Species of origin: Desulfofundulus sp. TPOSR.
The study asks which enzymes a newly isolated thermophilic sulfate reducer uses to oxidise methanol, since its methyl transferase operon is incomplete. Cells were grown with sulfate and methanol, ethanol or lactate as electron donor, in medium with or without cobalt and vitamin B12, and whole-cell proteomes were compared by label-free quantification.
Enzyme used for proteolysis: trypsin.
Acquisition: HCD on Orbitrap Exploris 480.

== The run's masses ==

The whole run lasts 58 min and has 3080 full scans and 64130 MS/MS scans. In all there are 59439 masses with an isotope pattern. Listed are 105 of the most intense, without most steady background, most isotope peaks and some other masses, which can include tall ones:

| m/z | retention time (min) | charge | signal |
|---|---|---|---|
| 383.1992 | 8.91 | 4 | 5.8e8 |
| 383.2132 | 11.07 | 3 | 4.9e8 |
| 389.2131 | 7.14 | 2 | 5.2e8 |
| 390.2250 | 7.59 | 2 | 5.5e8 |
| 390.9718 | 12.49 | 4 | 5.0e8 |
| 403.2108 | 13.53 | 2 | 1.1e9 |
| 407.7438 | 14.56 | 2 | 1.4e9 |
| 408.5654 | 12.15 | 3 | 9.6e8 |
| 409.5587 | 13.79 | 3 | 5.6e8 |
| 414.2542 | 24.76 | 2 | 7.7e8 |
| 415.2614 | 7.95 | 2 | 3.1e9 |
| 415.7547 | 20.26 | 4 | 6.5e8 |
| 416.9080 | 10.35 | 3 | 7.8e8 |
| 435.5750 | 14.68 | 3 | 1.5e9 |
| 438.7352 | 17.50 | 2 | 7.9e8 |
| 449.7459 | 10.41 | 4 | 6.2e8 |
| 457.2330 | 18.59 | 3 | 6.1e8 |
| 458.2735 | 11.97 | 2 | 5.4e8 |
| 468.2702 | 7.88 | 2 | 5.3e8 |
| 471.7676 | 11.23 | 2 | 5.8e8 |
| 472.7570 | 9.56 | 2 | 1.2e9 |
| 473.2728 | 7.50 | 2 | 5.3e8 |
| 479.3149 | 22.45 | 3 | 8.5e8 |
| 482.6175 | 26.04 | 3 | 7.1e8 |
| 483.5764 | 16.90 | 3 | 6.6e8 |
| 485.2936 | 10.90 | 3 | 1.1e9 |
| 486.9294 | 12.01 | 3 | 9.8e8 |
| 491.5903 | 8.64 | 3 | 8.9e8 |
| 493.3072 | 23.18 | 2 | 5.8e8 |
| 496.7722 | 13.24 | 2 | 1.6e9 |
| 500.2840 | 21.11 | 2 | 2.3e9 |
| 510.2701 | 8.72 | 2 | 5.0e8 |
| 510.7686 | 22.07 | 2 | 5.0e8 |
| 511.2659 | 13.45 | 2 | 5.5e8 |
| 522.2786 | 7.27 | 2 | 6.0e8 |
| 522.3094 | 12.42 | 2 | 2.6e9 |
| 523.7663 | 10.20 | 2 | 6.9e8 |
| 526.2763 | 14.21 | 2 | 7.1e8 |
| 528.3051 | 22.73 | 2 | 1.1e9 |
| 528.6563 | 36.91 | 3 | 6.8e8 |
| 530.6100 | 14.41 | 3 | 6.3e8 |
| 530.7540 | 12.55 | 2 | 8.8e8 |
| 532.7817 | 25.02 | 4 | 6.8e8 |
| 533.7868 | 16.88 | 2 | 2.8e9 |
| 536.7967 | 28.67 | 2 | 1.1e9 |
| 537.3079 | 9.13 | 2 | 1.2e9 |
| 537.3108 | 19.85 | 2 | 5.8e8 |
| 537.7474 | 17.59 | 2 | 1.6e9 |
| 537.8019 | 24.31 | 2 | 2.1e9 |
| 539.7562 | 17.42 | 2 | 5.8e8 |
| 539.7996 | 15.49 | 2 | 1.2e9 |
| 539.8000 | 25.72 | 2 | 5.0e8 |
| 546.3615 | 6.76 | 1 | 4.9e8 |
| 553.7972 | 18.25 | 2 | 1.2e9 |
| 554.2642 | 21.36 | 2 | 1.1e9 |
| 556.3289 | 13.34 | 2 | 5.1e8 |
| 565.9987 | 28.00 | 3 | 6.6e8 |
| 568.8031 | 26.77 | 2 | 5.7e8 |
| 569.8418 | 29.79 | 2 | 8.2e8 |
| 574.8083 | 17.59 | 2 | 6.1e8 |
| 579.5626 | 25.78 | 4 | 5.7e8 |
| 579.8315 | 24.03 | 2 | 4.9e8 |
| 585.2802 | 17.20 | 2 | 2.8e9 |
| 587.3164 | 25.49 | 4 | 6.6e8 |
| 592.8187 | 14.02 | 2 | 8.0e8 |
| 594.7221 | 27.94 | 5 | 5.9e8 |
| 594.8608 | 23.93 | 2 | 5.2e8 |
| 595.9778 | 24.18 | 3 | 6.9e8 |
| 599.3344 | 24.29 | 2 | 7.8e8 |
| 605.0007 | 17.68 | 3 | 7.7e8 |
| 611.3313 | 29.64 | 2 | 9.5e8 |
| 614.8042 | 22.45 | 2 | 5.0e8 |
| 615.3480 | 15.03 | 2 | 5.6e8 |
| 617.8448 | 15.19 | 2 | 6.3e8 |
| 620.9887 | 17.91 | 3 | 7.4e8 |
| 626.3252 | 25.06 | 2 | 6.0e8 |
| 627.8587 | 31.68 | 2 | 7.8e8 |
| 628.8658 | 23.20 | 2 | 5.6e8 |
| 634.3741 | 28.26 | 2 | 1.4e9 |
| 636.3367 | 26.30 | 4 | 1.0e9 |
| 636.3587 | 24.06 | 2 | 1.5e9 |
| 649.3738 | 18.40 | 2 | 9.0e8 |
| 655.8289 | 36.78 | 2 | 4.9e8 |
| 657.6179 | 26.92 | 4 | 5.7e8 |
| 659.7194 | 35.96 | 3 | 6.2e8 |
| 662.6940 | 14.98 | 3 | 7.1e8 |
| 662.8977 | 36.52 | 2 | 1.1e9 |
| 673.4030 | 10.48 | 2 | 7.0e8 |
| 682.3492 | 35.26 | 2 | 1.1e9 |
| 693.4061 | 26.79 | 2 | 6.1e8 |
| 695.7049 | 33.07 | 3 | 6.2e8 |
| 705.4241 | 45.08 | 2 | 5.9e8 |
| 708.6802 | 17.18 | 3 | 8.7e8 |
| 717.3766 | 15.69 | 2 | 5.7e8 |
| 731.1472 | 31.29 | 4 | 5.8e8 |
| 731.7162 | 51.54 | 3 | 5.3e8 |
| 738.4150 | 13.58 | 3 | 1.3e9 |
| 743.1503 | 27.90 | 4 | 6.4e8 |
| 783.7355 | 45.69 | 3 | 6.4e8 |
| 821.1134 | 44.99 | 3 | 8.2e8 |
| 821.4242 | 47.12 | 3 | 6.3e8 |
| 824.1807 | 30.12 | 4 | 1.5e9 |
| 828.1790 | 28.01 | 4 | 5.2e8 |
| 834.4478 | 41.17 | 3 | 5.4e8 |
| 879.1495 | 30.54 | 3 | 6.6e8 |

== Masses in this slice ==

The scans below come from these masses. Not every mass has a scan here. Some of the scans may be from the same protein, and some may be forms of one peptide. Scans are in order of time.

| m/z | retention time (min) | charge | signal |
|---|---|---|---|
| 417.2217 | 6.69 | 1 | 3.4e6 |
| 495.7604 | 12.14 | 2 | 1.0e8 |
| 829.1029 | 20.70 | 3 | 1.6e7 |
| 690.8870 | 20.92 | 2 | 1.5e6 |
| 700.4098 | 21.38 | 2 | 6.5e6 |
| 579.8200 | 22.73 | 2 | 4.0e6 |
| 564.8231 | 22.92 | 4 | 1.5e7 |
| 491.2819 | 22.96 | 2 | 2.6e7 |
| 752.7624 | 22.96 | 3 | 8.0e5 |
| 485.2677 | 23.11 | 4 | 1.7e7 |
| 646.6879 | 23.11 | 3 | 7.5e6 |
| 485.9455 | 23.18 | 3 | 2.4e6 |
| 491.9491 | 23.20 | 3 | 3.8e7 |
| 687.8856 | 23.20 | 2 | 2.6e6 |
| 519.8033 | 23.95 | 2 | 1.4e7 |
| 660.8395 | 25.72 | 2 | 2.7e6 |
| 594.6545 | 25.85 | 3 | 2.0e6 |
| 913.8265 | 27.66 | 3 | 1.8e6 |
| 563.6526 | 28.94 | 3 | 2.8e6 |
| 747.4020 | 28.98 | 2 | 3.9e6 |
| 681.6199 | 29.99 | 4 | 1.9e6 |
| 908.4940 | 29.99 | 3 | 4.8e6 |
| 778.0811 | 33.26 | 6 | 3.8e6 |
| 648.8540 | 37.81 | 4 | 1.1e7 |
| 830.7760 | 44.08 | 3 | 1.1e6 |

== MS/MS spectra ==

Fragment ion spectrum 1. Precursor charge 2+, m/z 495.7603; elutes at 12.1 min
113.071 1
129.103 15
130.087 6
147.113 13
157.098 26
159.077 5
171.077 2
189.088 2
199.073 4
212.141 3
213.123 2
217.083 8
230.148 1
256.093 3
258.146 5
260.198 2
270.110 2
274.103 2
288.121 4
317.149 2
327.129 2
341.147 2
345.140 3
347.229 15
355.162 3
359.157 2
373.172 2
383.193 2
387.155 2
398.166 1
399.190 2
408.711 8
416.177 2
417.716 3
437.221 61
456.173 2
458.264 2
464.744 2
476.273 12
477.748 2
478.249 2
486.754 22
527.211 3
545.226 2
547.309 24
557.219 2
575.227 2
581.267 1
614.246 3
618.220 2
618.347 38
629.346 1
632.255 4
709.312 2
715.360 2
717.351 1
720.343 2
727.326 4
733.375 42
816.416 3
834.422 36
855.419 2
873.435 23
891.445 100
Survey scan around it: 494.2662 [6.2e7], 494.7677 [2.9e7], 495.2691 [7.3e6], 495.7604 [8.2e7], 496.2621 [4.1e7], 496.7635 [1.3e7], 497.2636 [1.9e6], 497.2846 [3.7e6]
Matches: {"VGTDAAESIK": 0.99}
Protein: Isocitrate dehydrogenase (NAD+) (SAMN02745219_02406, A0A1M6ISS6, Desulfofundulus thermosubterraneus)
Ions assigned:
891.45 y9
437.22 y9-H2O^2+
733.38 y7
618.35 y6
834.42 y8
157.10 b2
547.31 y5
873.44 y9-H2O
486.75 parent-H2O^2+
347.23 y3
129.10 a2
147.11 y1
476.27 y4
408.71 y8-H2O^2+
217.08 TD internal
130.09 y1-NH3
159.08 GT internal
258.15 b3
288.12 TDA internal
199.07 TD-H2O internal
345.14 GTDA internal
355.16 b4-H2O
816.42 y8-H2O
417.72 y8^2+
256.09 GTD-H2O internal
189.09 TD-CO internal
260.20 y2
715.36 y7-H2O
373.17 b4
359.16 TDAA internal
270.11 TDA-H2O internal
458.26 y4-H2O
387.16 DAAE internal
274.10 GTD internal
230.15 a3

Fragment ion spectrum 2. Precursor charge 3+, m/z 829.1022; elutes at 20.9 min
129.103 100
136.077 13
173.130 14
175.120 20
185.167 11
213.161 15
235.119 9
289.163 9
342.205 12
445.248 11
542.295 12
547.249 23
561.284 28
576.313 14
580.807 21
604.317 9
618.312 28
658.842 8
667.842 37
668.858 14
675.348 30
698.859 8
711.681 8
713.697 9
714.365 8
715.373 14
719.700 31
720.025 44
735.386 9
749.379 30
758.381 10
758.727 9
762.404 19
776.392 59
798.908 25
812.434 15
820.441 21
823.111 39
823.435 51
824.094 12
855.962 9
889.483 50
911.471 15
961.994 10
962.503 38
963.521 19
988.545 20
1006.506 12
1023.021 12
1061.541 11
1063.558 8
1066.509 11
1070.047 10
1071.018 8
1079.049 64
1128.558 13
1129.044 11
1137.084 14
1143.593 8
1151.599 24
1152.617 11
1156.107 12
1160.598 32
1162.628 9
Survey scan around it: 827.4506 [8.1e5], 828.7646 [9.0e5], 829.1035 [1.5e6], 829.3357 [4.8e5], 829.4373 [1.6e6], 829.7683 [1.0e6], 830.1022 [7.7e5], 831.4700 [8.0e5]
Matches: unidentified

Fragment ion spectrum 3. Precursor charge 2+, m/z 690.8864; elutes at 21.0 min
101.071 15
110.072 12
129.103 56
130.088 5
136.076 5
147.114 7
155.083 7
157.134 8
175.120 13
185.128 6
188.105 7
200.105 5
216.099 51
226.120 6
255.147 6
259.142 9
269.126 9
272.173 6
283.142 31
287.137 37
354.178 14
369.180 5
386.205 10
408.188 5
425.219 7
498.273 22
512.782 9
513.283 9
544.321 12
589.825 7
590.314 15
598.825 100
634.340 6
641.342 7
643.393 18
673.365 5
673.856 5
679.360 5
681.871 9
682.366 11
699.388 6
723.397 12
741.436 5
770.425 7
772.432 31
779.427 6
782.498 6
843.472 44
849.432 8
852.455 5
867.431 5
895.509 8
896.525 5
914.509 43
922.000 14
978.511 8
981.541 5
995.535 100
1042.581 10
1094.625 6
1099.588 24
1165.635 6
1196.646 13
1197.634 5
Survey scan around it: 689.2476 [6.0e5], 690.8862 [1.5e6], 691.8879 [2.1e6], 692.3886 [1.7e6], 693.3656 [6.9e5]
Matches: {"LAPGQAAEVNLAAR": 0.99}
Protein: SAM-dependent methyltransferase, MidA family (SAMN02745219_02514, A0A1M6J5F2, Desulfofundulus thermosubterraneus)
Ions assigned:
598.83 y12^2+
843.47 y8
914.51 y9
283.14 PGQ internal
772.43 y7
1099.59 y11
643.39 y6
590.31 y12-NH3^2+
101.07 imm Q
354.18 APGQ internal
1196.65 y12
175.12 y1
544.32 y5
682.37 parent-NH3^2+
1042.58 y10
513.28 y10-H2O^2+ 13C
512.78 y10-H2O^2+
681.87 parent-H2O^2+
157.13 a2
425.22 PGQAA internal
589.83 y12-H2O^2+
185.13 b2
634.34 y13^2+
226.12 APG internal

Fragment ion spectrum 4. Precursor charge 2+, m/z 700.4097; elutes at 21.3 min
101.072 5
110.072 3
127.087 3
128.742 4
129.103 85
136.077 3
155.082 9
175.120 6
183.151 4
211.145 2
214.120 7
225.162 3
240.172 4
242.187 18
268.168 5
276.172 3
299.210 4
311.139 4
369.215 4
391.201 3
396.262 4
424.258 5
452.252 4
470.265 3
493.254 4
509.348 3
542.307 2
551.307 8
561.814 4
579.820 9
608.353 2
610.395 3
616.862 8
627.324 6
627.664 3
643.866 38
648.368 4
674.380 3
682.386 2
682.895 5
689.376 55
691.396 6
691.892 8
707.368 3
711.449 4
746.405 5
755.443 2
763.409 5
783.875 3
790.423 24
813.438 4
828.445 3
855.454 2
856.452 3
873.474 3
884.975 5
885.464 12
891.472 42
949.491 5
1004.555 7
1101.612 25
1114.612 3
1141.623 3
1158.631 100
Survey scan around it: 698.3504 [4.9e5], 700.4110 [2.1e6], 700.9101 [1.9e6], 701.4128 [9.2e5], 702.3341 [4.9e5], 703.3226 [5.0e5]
Matches: {"LKGPITTPVGGGFR": 0.99}
Protein: a variant or close relative of Isocitrate dehydrogenase (NAD+) (SAMN02745219_02406, A0A1M6ISS6, Desulfofundulus thermosubterraneus)
Ions assigned:
1158.63 y12
689.38 y7
891.47 y9
643.87 y13^2+
1101.61 y11
790.42 y8
242.19 b2
579.82 y12^2+
155.08 GP internal
691.89 parent-NH3^2+
551.31 y11^2+
1004.56 y10
214.12 VGG internal
175.12 y1
268.17 GPI internal
299.21 b3
493.25 y5
183.15 PI-CO internal
396.26 b4
369.22 GPIT internal
711.45 b7
127.09 GP-CO internal
509.35 b5
225.16 b2-NH3
610.40 b6
211.15 PI internal
542.31 y11-H2O^2+

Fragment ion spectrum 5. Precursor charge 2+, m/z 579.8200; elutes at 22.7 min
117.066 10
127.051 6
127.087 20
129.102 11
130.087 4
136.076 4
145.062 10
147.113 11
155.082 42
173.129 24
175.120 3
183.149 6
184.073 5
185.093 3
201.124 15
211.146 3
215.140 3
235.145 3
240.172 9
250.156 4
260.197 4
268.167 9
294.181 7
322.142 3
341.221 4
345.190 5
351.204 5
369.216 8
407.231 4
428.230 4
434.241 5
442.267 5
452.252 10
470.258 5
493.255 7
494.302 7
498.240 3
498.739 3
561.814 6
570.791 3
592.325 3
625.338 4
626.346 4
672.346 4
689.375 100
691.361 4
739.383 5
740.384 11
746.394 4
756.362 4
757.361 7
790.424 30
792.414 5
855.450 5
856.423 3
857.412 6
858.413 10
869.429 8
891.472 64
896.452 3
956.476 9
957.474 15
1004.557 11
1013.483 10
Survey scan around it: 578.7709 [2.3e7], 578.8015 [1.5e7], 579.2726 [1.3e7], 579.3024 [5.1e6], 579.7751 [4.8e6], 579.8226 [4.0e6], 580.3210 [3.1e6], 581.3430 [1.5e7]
Against scan 4, the neutral mass is about 241.18 Da lighter. The peaks in common include that scan's y1, y5, y7, y8, y9 and y10. Shifted by that mass: that scan's b4 to 155.08 (b2 here), b5 to 268.17 (b3 here), b6 to 369.22 (b4 here), b7 to 470.26 (b5 here).
Matches: {"GPITTPVGGGFR": 0.99}
Protein: a variant or close relative of Isocitrate dehydrogenase (NAD+) (SAMN02745219_02406, A0A1M6ISS6, Desulfofundulus thermosubterraneus)
Ions assigned:
689.38 y7
891.47 y9
155.08 b2
790.42 y8
127.09 a2
1004.56 y10
452.25 b5-H2O
240.17 a3
268.17 b3
369.22 b4
493.26 y5
183.15 PI-CO internal
351.20 b4-H2O
442.27 a5
470.26 b5
345.19 y7^2+
341.22 a4
672.35 y7-NH3
250.16 b3-H2O
175.12 y1
592.33 y6
215.14 IT internal
211.15 PI internal

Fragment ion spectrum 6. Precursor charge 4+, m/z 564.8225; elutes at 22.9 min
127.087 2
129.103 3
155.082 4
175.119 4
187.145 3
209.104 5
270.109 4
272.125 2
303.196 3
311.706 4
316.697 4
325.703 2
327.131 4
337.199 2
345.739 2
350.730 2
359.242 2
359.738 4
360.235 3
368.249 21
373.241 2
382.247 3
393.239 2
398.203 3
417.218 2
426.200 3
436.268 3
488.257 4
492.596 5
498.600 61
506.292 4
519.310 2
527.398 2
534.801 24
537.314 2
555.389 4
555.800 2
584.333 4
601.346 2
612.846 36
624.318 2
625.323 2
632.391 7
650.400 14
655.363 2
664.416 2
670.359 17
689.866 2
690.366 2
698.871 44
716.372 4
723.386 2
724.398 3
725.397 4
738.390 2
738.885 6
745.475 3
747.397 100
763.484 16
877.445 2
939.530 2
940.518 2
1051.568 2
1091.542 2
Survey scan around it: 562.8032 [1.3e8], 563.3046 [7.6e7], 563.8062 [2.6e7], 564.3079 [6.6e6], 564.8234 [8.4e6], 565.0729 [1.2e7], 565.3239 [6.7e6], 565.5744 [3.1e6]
Matches: {"AHKVTLIPGDGVGPEIAQAARR": 0.99}
Protein: Isocitrate dehydrogenase (NAD+) (SAMN02745219_02406, A0A1M6ISS6, Desulfofundulus thermosubterraneus)
Ions assigned:
747.40 y15^2+
498.60 y15^3+
698.87 y14^2+
612.85 y12^2+
534.80 y10^2+
670.36 y13^2+
763.48 b7
650.40 b6
632.39 b6-H2O
738.89 y15-NH3^2+
209.10 b2
506.29 y9^2+
584.33 y11^2+
175.12 y1
270.11 PGD internal
327.13 PGDG internal
316.70 b6-H2O^2+
155.08 PG internal
382.25 b7^2+
436.27 b4
745.48 b7-H2O
426.20 PGDGV internal
519.31 b5-H2O
325.70 b6^2+
337.20 b3
1051.57 y10-NH3
373.24 b7-H2O^2+
738.39 y15-H2O^2+
127.09 PG-CO internal
655.36 y6-NH3
537.31 b5
690.37 y14-H2O^2+ 13C
272.13 DGV internal
689.87 y14-H2O^2+
393.24 y7^2+

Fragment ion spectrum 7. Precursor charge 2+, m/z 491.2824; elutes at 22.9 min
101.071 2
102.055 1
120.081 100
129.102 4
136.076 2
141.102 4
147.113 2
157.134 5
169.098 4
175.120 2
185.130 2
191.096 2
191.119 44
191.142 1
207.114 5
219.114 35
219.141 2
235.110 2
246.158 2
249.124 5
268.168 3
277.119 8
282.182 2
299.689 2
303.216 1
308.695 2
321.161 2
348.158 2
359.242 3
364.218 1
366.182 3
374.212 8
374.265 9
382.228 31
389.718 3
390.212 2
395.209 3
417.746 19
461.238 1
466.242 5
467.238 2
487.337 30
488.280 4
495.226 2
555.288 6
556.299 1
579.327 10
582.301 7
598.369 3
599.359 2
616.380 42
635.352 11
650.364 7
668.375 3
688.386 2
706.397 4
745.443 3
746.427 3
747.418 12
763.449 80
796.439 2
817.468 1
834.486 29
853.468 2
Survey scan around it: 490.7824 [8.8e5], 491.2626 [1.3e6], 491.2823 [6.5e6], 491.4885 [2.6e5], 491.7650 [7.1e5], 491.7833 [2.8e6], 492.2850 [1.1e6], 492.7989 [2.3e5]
Matches: {"FAFELARK": 0.99}
Protein: Isocitrate dehydrogenase (NAD+) (SAMN02745219_02406, A0A1M6ISS6, Desulfofundulus thermosubterraneus)
Ions assigned:
120.08 imm F
763.45 y6
191.12 a2
616.38 y5
219.11 b2
382.23 y6^2+
487.34 y4
834.49 y7
417.75 y7^2+
277.12 FE internal
249.12 FE-CO internal
157.13 LA-CO internal
129.10 y1-H2O
366.18 b3
598.37 y5-H2O
746.43 y6-NH3
745.44 y6-H2O
147.11 y1
348.16 AFE internal
495.23 b4
308.70 y5^2+
599.36 y5-NH3
299.69 y5-H2O^2+
185.13 LA internal
303.22 y2
817.47 y7-NH3
102.06 imm E
461.24 AFEL internal

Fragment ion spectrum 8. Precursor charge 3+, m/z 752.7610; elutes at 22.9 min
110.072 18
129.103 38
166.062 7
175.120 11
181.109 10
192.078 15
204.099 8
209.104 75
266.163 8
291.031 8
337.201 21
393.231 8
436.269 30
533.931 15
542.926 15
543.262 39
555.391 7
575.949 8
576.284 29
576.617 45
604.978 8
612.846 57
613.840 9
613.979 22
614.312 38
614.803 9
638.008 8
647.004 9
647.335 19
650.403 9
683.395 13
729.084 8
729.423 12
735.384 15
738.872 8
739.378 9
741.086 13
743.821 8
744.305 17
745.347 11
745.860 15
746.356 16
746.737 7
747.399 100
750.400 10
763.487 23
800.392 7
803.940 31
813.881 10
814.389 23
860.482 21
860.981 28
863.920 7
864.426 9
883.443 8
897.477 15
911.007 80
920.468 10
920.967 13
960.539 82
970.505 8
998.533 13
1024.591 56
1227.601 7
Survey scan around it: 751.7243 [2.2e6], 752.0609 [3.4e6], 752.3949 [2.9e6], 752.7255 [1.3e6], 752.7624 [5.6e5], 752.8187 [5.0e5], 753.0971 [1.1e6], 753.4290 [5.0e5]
The same neutral mass as scan 6, in a different charge state and at about the same time. Recurring here: that scan's b2, b3, b4, b6, b7, y1, y12^2+ and y15^2+.
Matches: {"AHKVTLIPGDGVGPEIAQAARR": 0.90}
Protein: Isocitrate dehydrogenase (NAD+) (SAMN02745219_02406, A0A1M6ISS6, Desulfofundulus thermosubterraneus)
Ions assigned:
747.40 y15^2+
960.54 y19^2+
911.01 y18^2+
209.10 b2
612.85 y12^2+
1024.59 y20^2+
803.94 y16^2+
436.27 b4
860.98 y17^2+ 13C
763.49 b7
860.48 y17^2+
337.20 b3
110.07 imm H
683.40 y20^3+
729.42 y21^3+ 13C
175.12 y1
181.11 a2
650.40 b6
266.16 HK internal
729.08 y21^3+

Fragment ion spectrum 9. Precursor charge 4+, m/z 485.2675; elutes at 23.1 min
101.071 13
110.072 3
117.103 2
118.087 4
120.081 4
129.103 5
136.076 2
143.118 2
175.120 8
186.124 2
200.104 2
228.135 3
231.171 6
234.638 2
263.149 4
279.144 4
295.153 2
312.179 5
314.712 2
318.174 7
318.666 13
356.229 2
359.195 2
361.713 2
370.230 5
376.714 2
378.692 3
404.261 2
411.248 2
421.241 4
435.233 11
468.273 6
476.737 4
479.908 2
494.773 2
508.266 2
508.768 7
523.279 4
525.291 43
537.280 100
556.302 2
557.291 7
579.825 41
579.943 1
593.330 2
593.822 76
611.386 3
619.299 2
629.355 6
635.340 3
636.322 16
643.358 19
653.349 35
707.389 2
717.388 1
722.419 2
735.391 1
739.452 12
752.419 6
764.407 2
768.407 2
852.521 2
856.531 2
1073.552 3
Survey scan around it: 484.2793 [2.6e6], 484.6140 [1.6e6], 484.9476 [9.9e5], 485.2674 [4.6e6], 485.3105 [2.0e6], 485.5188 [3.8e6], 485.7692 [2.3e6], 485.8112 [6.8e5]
Matches: {"RREDQALFGIVQGGVHR": 0.99}
Protein: Queuine tRNA-ribosyltransferase (tgt, A0A1M6H7G1, Desulfofundulus thermosubterraneus)
Ions assigned:
537.28 b9^2+
593.82 b10^2+
525.29 y5
653.35 y6
643.36 b11^2+
636.32 y6-NH3
101.07 imm Q
318.67 y6-NH3^2+
435.23 b7^2+
175.12 y1
508.77 b8^2+
468.27 y4
752.42 y7
312.18 y2
120.08 imm F
279.14 b4^2+
263.15 y5^2+
228.14 VQ internal
1073.55 b9
378.69 b6^2+
110.07 imm H
508.27 y5-NH3
707.39 b12^2+
234.64 y4^2+
200.10 QA internal
376.71 y7^2+
411.25 y3
295.15 y2-NH3
764.41 b14^2+
735.39 y7-NH3

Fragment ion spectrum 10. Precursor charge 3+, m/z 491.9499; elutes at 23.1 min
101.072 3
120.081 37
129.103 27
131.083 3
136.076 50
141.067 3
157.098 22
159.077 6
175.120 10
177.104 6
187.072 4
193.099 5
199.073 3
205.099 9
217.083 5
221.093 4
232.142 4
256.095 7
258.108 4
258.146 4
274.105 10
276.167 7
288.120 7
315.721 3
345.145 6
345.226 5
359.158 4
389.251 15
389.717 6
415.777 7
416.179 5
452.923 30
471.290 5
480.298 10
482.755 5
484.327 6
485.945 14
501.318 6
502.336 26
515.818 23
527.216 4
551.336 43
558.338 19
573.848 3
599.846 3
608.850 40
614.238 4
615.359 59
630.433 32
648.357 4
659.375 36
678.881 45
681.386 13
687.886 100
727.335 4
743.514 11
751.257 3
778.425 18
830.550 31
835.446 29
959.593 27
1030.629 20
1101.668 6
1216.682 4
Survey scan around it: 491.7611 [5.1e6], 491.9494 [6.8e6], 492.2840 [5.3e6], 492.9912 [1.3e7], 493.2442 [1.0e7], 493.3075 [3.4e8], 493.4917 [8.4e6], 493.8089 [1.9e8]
Relative to scan 1, the neutral mass is about 483.32 Da heavier. Recurring here: that scan's b2 and b3. Shifted by that mass: scan 1's y1 to 630.43 (y5 here), y2 to 743.51 (y6 here), y3 to 830.55 (y7 here), y4 to 959.59 (y8 here), y5 to 1030.63 (y9 here).
Matches: {"VGTDAAESIKIITR": 0.99}
Protein: Isocitrate dehydrogenase (NAD+) (SAMN02745219_02406, A0A1M6ISS6, Desulfofundulus thermosubterraneus)
Ions assigned:
687.89 y13^2+
678.88 y13-H2O^2+
551.34 y10^2+
608.85 y11^2+
659.38 y12^2+
630.43 y5
830.55 y7
959.59 y8
129.10 a2
502.34 y4
515.82 y9^2+
157.10 b2
1030.63 y9
389.25 y3
485.95 parent-H2O^3+
743.51 y6
480.30 y8^2+
274.11 GTD internal
175.12 y1
276.17 y2
415.78 y7^2+
256.10 GTD-H2O internal
288.12 TDA internal
484.33 y4-H2O
159.08 GT internal
1101.67 y10
471.29 y8-H2O^2+
217.08 TD internal
1216.68 y11
187.07 DA internal
258.11 DAA internal
359.16 TDAA internal
258.15 b3
199.07 TD-H2O internal
141.07 GT-H2O internal
599.85 b12^2+
315.72 y5^2+
131.08 GT-CO internal

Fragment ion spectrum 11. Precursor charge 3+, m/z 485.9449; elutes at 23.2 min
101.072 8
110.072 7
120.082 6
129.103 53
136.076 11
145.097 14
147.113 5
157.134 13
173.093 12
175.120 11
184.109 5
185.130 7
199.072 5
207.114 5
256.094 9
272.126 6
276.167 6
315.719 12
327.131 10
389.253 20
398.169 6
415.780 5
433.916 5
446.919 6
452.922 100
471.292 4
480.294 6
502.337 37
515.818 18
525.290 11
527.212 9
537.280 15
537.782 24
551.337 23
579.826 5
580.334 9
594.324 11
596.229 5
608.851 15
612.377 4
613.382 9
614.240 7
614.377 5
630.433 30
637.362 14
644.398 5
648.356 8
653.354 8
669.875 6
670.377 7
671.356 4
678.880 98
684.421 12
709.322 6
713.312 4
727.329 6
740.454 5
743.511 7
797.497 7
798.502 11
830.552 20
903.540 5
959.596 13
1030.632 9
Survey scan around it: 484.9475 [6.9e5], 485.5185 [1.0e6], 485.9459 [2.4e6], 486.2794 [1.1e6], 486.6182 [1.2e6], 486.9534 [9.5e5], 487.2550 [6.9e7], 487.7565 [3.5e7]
Compared with scan 10, the neutral mass is about 18.02 Da lighter. The peaks in common include scan 10's y7, y7^2+, y8, y8^2+, y9, y9^2+, y10^2+ and y11^2+. Moved by the same mass, divided by the ion's charge: scan 10's y13^2+ to 678.88.
Matches: {"VGT(-18.01)DAAESIKIITR": 0.85}
Protein: Isocitrate dehydrogenase (NAD+) (SAMN02745219_02406, A0A1M6ISS6, Desulfofundulus thermosubterraneus)
Ions assigned:
452.92 y13^3+
678.88 y13^2+
129.10 a2
502.34 y4
630.43 y5
551.34 y10^2+
830.55 y7
389.25 y3
515.82 y9^2+
608.85 y11^2+
959.60 y8
315.72 y5^2+
525.29 b11-H2O^2+
175.12 y1
327.13 GT(-18.01)DA internal
1030.63 y9
256.09 GT(-18.01)D internal
743.51 y6
670.38 y13-H2O^2+ 13C
480.29 y8^2+
669.88 y13-H2O^2+
272.13 AAE internal
276.17 y2
433.92 y12^3+
415.78 y7^2+
199.07 T(-18.01)D internal
713.31 b8
471.29 y8-H2O^2+

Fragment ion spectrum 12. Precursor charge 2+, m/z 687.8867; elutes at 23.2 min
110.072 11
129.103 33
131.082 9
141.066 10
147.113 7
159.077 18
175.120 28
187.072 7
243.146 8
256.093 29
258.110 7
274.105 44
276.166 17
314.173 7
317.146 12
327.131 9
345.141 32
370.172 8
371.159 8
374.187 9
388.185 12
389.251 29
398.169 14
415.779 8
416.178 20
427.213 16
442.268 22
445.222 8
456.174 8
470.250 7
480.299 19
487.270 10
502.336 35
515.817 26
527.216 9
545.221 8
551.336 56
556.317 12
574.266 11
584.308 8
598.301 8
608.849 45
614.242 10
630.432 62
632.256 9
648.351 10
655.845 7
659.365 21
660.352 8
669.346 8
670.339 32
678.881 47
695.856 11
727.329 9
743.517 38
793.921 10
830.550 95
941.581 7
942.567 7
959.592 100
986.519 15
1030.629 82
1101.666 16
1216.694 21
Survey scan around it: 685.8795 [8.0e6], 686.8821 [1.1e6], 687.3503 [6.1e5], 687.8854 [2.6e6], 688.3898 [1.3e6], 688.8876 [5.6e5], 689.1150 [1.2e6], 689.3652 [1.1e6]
Compared with scan 10, this peptide measures about 99.07 Da lighter. The two peak together, so the shorter may have broken off the longer in the ion source. The peaks in common include that scan's y8, y8^2+, y9, y9^2+, y10, y10^2+, y11 and y11^2+. Shifted by that mass: scan 10's b3 to 159.08 (b2 here).
Matches: {"GTDAAESIKIITR": 0.99}
Protein: Isocitrate dehydrogenase (NAD+) (SAMN02745219_02406, A0A1M6ISS6, Desulfofundulus thermosubterraneus)
Ions assigned:
959.59 y8
830.55 y7
1030.63 y9
630.43 y5
551.34 y10^2+
678.88 parent-H2O^2+
608.85 y11^2+
274.11 b3
743.52 y6
502.34 y4
345.14 b4
256.09 b3-H2O
389.25 y3
175.12 y1
515.82 y9^2+
1216.69 y11
416.18 b5
480.30 y8^2+
159.08 b2
276.17 y2
1101.67 y10
986.52 b10
398.17 b5-H2O
388.19 a5
317.15 a4
141.07 b2-H2O
614.24 b7-H2O
527.22 b6-H2O
327.13 b4-H2O
632.26 b7
727.33 b8-H2O
131.08 a2
415.78 y7^2+
545.22 b6
258.11 DAA internal
187.07 DA internal
941.58 y8-H2O
942.57 y8-NH3

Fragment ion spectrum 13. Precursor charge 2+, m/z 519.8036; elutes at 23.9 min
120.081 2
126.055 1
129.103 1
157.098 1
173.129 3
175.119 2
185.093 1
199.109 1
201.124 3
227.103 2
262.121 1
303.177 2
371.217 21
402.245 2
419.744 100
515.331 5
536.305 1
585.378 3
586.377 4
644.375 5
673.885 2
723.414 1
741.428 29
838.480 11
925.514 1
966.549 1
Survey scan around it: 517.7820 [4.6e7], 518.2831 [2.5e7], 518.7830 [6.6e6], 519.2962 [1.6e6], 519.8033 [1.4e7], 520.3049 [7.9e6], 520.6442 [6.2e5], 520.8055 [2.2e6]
Matches: {"LSPPGLVAER": 0.99}
Protein: NADH-quinone oxidoreductase subunit F (GFC01_06635, A0A6N7IQZ9, Desulfofundulus thermobenzoicus)
Ions assigned:
419.74 y8^2+
741.43 y7
371.22 y7^2+
838.48 y8
644.38 y6
173.13 a2
201.12 b2
175.12 y1
157.10 SP-CO internal
925.51 y9
185.09 SP internal
723.41 y7-H2O

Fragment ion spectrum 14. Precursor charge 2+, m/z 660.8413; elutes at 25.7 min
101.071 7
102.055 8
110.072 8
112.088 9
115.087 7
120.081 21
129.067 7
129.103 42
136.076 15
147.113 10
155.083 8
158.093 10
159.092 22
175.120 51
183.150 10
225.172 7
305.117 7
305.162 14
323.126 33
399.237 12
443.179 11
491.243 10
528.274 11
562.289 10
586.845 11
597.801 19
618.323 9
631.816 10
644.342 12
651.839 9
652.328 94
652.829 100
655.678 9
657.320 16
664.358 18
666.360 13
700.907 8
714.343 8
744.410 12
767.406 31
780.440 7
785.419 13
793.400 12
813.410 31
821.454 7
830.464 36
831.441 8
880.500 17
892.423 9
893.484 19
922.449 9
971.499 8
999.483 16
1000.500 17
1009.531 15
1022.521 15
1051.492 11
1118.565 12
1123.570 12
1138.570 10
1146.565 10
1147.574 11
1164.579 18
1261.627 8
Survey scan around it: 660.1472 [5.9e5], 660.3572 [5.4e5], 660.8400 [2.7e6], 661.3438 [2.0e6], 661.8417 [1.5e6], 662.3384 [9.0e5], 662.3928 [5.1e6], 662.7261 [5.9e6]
Matches: {"RIEEEGVWFR": 0.99}
Protein: Queuine tRNA-ribosyltransferase (tgt, A0A1M6H7G1, Desulfofundulus thermosubterraneus)
Ions assigned:
652.83 parent-NH3^2+ 13C
652.33 parent-NH3^2+
175.12 y1
813.41 b7
159.09 imm W
120.08 imm F
1164.58 y9
664.36 y5
999.48 b8
657.32 b5
305.16 y2-NH3
785.42 a7
399.24 b3
1118.57 a9
793.40 y6
1147.57 b9 13C
528.27 b4
1051.49 y8
158.09 y1-NH3
491.24 y3-NH3
1146.57 b9
922.45 y7
651.84 parent-H2O^2+
112.09 imm R-NH3
971.50 a8
714.34 b6
102.06 imm E

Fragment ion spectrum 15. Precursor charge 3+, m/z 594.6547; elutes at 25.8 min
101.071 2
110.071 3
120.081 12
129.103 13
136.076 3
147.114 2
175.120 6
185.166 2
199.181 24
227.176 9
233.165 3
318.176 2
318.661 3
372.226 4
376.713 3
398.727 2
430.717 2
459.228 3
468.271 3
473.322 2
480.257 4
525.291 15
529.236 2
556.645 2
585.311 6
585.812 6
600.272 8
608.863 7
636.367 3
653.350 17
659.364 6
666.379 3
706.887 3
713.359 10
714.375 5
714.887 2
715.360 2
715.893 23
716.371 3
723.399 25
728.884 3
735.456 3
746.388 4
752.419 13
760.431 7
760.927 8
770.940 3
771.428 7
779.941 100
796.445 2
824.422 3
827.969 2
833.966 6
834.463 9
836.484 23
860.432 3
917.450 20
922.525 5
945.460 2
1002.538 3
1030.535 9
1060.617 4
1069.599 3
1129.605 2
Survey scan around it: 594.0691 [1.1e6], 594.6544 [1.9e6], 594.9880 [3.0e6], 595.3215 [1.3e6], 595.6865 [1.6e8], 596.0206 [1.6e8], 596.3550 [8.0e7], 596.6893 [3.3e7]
Relative to scan 9, the neutral mass is about 156.10 Da lighter. Shared peaks include scan 9's y1, y4, y5, y6, y7 and y7^2+. Shifted by that mass, divided by the ion's charge: that scan's b8^2+ to 430.72 (b7^2+ here), b9 to 917.45 (b8 here), b9^2+ to 459.23 (b8^2+ here).
Matches: {"REDQALFGIVQGGVHR": 0.99}
Protein: Queuine tRNA-ribosyltransferase (tgt, A0A1M6H7G1, Desulfofundulus thermosubterraneus)
Ions assigned:
917.45 b8
653.35 y6
525.29 y5
752.42 y7
120.08 imm F
713.36 b6
1030.54 b9
600.27 b5
175.12 y1
922.53 y9
1002.54 a9
1069.60 y10
110.07 imm H
860.43 b7
376.71 y7^2+
459.23 b8^2+
468.27 y4
529.24 b4
1129.61 b10
101.07 imm Q
430.72 b7^2+

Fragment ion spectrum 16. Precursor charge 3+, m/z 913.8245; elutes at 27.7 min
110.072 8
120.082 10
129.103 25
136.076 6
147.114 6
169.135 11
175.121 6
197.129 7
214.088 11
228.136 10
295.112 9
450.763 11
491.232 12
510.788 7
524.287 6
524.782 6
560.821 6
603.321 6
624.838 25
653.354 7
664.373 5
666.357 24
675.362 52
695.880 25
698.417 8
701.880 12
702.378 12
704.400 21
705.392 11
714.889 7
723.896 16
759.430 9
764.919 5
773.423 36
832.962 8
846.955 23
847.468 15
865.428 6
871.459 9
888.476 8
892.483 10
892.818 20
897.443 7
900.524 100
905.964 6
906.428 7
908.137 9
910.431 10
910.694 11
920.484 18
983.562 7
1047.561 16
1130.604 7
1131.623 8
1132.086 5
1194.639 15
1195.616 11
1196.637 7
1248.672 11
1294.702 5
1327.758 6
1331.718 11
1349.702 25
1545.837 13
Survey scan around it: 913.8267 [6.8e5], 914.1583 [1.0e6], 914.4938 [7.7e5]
Matches: {"AGVLHTLRGDVETPVFM(+15.99)PVGTQATVK": 0.90}
Protein: Queuine tRNA-ribosyltransferase (tgt, A0A1M6H7G1, Desulfofundulus thermosubterraneus)
Ions assigned:
900.52 y9
675.36 b13^2+
773.42 b15^2+
129.10 y1-H2O
1349.70 b13
624.84 b12^2+
695.88 y13^2+
666.36 b13-H2O^2+
846.96 b16^2+
704.40 y7
920.48 b17^2+
723.90 b14^2+
1047.56 y10
1194.64 y11
1545.84 b15
491.23 PVFM(+15.99) internal
169.14 PV-CO internal
1248.67 b12
450.76 y9^2+
1331.72 b13-H2O
228.14 b3
120.08 imm F
295.11 FM(+15.99) internal
908.14 parent-NH3^3+
110.07 imm H
1131.62 y21^2+
197.13 PV internal
510.79 b10^2+
983.56 y10-CH4SO
714.89 b14-H2O^2+
147.11 y1
524.29 y10^2+
764.92 b15-NH3^2+

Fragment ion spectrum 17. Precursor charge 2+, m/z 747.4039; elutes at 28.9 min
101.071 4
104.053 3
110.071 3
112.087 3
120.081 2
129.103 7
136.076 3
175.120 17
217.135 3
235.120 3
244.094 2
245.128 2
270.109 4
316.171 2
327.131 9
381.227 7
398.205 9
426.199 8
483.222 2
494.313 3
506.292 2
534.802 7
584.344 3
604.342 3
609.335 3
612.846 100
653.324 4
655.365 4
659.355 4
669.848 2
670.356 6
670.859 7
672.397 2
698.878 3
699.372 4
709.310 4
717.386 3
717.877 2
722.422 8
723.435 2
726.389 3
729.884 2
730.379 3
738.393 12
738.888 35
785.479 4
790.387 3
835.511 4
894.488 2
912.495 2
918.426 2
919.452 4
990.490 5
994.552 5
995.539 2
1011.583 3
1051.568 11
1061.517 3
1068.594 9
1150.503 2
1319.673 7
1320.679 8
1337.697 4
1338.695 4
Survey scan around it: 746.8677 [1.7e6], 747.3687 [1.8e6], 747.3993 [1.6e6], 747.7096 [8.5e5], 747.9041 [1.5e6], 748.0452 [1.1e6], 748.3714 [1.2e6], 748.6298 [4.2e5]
Compared with scan 6, the neutral mass is about 762.47 Da lighter. Recurring here: scan 6's y1, y9^2+, y10^2+, y12^2+, y13^2+ and y14^2+.
Matches: {"PGDGVGPEIAQAARR": 0.90}
Protein: Isocitrate dehydrogenase (NAD+) (SAMN02745219_02406, A0A1M6ISS6, Desulfofundulus thermosubterraneus)
Ions assigned:
612.85 y12^2+
738.89 parent-NH3^2+
175.12 y1
738.39 parent-H2O^2+
1051.57 y10-NH3
1068.59 y10
398.21 a5
327.13 b4
426.20 b5
1320.68 b14 13C
534.80 y10^2+
1319.67 b14
670.86 y13^2+ 13C
670.36 y13^2+
994.55 y9-NH3
785.48 y7
270.11 b3
709.31 b8
101.07 imm Q
655.37 y6-NH3
1011.58 y9
698.88 y14^2+
112.09 imm R-NH3
672.40 y6
506.29 y9^2+
483.22 b6

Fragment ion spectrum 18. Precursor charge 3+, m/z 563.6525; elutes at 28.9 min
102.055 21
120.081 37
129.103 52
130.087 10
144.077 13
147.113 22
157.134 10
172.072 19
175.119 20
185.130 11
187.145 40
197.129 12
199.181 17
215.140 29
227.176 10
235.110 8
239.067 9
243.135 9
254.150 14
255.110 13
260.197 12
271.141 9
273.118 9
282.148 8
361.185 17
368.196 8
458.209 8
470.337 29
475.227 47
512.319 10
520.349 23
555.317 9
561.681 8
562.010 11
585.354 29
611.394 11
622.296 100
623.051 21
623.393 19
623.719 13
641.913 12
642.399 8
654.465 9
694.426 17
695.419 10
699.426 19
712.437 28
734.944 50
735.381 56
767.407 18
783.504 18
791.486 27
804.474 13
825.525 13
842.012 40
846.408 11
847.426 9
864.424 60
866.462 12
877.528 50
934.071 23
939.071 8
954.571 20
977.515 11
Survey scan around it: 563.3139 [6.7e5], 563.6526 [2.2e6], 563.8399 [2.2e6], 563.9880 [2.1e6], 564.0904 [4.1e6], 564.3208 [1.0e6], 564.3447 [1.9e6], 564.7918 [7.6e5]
Matches: {"IKNGVVTIEIFNGER": 0.99}
Protein: Septum site-determining protein MinC (SAMN02745219_01490, A0A1M6FJP7, Desulfofundulus thermosubterraneus)
Ions assigned:
622.30 y5
864.42 y7
735.38 y6
475.23 y4
120.08 imm F
712.44 b7
102.06 imm E
954.57 b9
175.12 y1
361.19 y3
694.43 b7-H2O
825.53 b8
611.39 b6
846.41 y7-H2O
977.52 y8
695.42 b7-NH3
512.32 b5
271.14 NGV internal
368.20 y6^2+

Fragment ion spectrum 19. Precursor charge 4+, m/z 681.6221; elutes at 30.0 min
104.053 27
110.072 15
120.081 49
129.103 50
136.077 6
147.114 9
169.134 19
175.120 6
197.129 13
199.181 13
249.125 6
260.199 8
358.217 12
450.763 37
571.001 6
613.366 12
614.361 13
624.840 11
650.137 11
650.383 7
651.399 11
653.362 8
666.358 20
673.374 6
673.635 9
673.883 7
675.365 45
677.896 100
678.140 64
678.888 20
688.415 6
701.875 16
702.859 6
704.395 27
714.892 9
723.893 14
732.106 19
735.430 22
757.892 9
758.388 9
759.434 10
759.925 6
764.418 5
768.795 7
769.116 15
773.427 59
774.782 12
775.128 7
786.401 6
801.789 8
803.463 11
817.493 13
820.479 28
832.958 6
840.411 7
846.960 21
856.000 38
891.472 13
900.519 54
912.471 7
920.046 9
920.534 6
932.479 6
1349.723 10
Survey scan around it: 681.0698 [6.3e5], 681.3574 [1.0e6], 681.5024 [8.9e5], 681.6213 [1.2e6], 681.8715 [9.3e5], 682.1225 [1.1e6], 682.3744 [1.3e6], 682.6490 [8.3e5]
Against scan 16, the neutral mass is about 15.99 Da lighter. Shared peaks include that scan's b13^2+, b14^2+, b15^2+, b16^2+, y1, y7, y9 and y9^2+.
Matches: {"AGVLHTLRGDVETPVFMPVGTQATVK": 0.90}
Protein: Queuine tRNA-ribosyltransferase (tgt, A0A1M6H7G1, Desulfofundulus thermosubterraneus)
Ions assigned:
773.43 b15^2+
900.52 y9
129.10 y1-H2O
120.08 imm F
675.37 b13^2+
450.76 y9^2+
704.40 y7
104.05 imm M
846.96 b16^2+
666.36 b13-H2O^2+
110.07 imm H
723.89 b14^2+
803.46 y8
624.84 b12^2+
1349.72 b13
147.11 y1
714.89 b14-H2O^2+
764.42 b15-H2O^2+

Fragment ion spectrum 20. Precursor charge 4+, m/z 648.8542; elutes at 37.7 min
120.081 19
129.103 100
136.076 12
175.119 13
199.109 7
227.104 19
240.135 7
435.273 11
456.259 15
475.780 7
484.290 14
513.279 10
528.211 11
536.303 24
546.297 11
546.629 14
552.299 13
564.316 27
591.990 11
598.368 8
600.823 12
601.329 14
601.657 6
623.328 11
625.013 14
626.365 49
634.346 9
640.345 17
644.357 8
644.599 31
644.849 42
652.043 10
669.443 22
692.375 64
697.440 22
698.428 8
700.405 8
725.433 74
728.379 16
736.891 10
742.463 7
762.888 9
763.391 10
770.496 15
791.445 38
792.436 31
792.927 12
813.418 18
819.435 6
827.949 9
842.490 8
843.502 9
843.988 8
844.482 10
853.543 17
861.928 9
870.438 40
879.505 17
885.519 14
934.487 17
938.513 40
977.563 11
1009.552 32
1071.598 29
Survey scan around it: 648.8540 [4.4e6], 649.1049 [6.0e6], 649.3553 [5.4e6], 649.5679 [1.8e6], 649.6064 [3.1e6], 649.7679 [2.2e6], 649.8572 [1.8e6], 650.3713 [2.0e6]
Matches: no confident match

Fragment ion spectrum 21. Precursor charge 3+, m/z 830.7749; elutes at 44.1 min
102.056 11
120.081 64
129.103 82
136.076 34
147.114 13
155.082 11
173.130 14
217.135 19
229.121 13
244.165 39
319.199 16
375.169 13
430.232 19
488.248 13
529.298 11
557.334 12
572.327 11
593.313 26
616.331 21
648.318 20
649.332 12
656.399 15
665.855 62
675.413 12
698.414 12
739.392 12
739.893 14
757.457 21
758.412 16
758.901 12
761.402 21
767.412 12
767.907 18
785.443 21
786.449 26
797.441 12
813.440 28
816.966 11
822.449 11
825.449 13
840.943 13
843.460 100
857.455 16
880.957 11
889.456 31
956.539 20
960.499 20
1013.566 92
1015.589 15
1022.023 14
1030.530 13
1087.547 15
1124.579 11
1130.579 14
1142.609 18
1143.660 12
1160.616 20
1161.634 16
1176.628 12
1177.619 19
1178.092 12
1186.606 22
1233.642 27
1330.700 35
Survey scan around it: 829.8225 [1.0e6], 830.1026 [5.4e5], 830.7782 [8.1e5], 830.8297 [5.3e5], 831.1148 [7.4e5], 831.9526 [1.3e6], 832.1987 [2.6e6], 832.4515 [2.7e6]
Matches: {"SAK(+42.01)DLVELDFPGYGIGGLSVGEPK": 0.90}
Protein: Queuine tRNA-ribosyltransferase (tgt, A0A1M6H7G1, Desulfofundulus thermosubterraneus)
Ions assigned:
843.46 y9
1013.57 y11
129.10 y1-H2O
120.08 imm F
665.86 y14^2+
244.17 y2
1330.70 y14
136.08 imm Y
1233.64 y13
786.45 y8
616.33 y6
956.54 y10
430.23 y4
1022.02 b20-H2O^2+
739.89 y15^2+ 13C
147.11 y1
825.45 y9-H2O
488.25 PGYGI internal
229.12 DL internal
375.17 PGYG internal
1176.63 y12
739.39 y15^2+
102.06 imm E
155.08 PG internal
529.30 y5

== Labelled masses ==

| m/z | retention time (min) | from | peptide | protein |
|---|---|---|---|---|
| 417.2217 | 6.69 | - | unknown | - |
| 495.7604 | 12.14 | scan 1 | VGTDAAESIK | Isocitrate dehydrogenase (NAD+) (A0A1M6ISS6) |
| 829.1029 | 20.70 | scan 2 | unknown | - |
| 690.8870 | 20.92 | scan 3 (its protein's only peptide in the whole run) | LAPGQAAEVNLAAR | SAM-dependent methyltransferase, MidA family (A0A1M6J5F2) (rests on one peptide) |
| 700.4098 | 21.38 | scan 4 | LKGPITTPVGGGFR | a variant or close relative of Isocitrate dehydrogenase (NAD+) (A0A1M6ISS6) |
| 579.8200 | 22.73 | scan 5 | GPITTPVGGGFR | a variant or close relative of Isocitrate dehydrogenase (NAD+) (A0A1M6ISS6) |
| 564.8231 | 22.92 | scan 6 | AHKVTLIPGDGVGPEIAQAARR | Isocitrate dehydrogenase (NAD+) (A0A1M6ISS6) |
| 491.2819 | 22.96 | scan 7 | FAFELARK | Isocitrate dehydrogenase (NAD+) (A0A1M6ISS6) |
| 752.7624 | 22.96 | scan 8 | AHKVTLIPGDGVGPEIAQAARR | Isocitrate dehydrogenase (NAD+) (A0A1M6ISS6) |
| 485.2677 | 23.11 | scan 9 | RREDQALFGIVQGGVHR | tgt |
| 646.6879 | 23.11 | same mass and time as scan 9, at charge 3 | RREDQALFGIVQGGVHR | tgt |
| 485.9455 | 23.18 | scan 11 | VGT(-18.01)DAAESIKIITR | Isocitrate dehydrogenase (NAD+) (A0A1M6ISS6) |
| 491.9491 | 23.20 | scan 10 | VGTDAAESIKIITR | Isocitrate dehydrogenase (NAD+) (A0A1M6ISS6) |
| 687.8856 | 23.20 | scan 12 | GTDAAESIKIITR | Isocitrate dehydrogenase (NAD+) (A0A1M6ISS6) |
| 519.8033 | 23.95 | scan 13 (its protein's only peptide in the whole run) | LSPPGLVAER | NADH-quinone oxidoreductase subunit F (A0A6N7IQZ9) (rests on one peptide) |
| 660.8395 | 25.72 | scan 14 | RIEEEGVWFR | tgt |
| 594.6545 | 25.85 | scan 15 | REDQALFGIVQGGVHR | tgt |
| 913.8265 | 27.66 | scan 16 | AGVLHTLRGDVETPVFM(+15.99)PVGTQATVK | tgt |
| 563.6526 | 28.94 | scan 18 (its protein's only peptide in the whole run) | IKNGVVTIEIFNGER | Septum site-determining protein MinC (A0A1M6FJP7) (rests on one peptide) |
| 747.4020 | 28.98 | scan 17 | PGDGVGPEIAQAARR | Isocitrate dehydrogenase (NAD+) (A0A1M6ISS6) |
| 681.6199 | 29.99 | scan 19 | AGVLHTLRGDVETPVFMPVGTQATVK | tgt |
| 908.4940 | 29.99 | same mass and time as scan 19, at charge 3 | AGVLHTLRGDVETPVFMPVGTQATVK | tgt |
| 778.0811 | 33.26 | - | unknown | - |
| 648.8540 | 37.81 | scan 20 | unknown | - |
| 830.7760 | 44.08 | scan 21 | SAK(+42.01)DLVELDFPGYGIGGLSVGEPK | tgt |

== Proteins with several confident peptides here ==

- Scans 1, 4, 5, 6, 7, 8, 10, 11, 12 and 17: 8 peptides of Isocitrate dehydrogenase (NAD+) (SAMN02745219_02406, A0A1M6ISS6, Desulfofundulus thermosubterraneus) or of its close relatives.
- Scans 9, 14, 15, 16, 19 and 21: 5 peptides of Queuine tRNA-ribosyltransferase (tgt, A0A1M6H7G1, Desulfofundulus thermosubterraneus). These scans cover residues 18-43, 107-116, 178-194 and 200-223 of its 370 residues.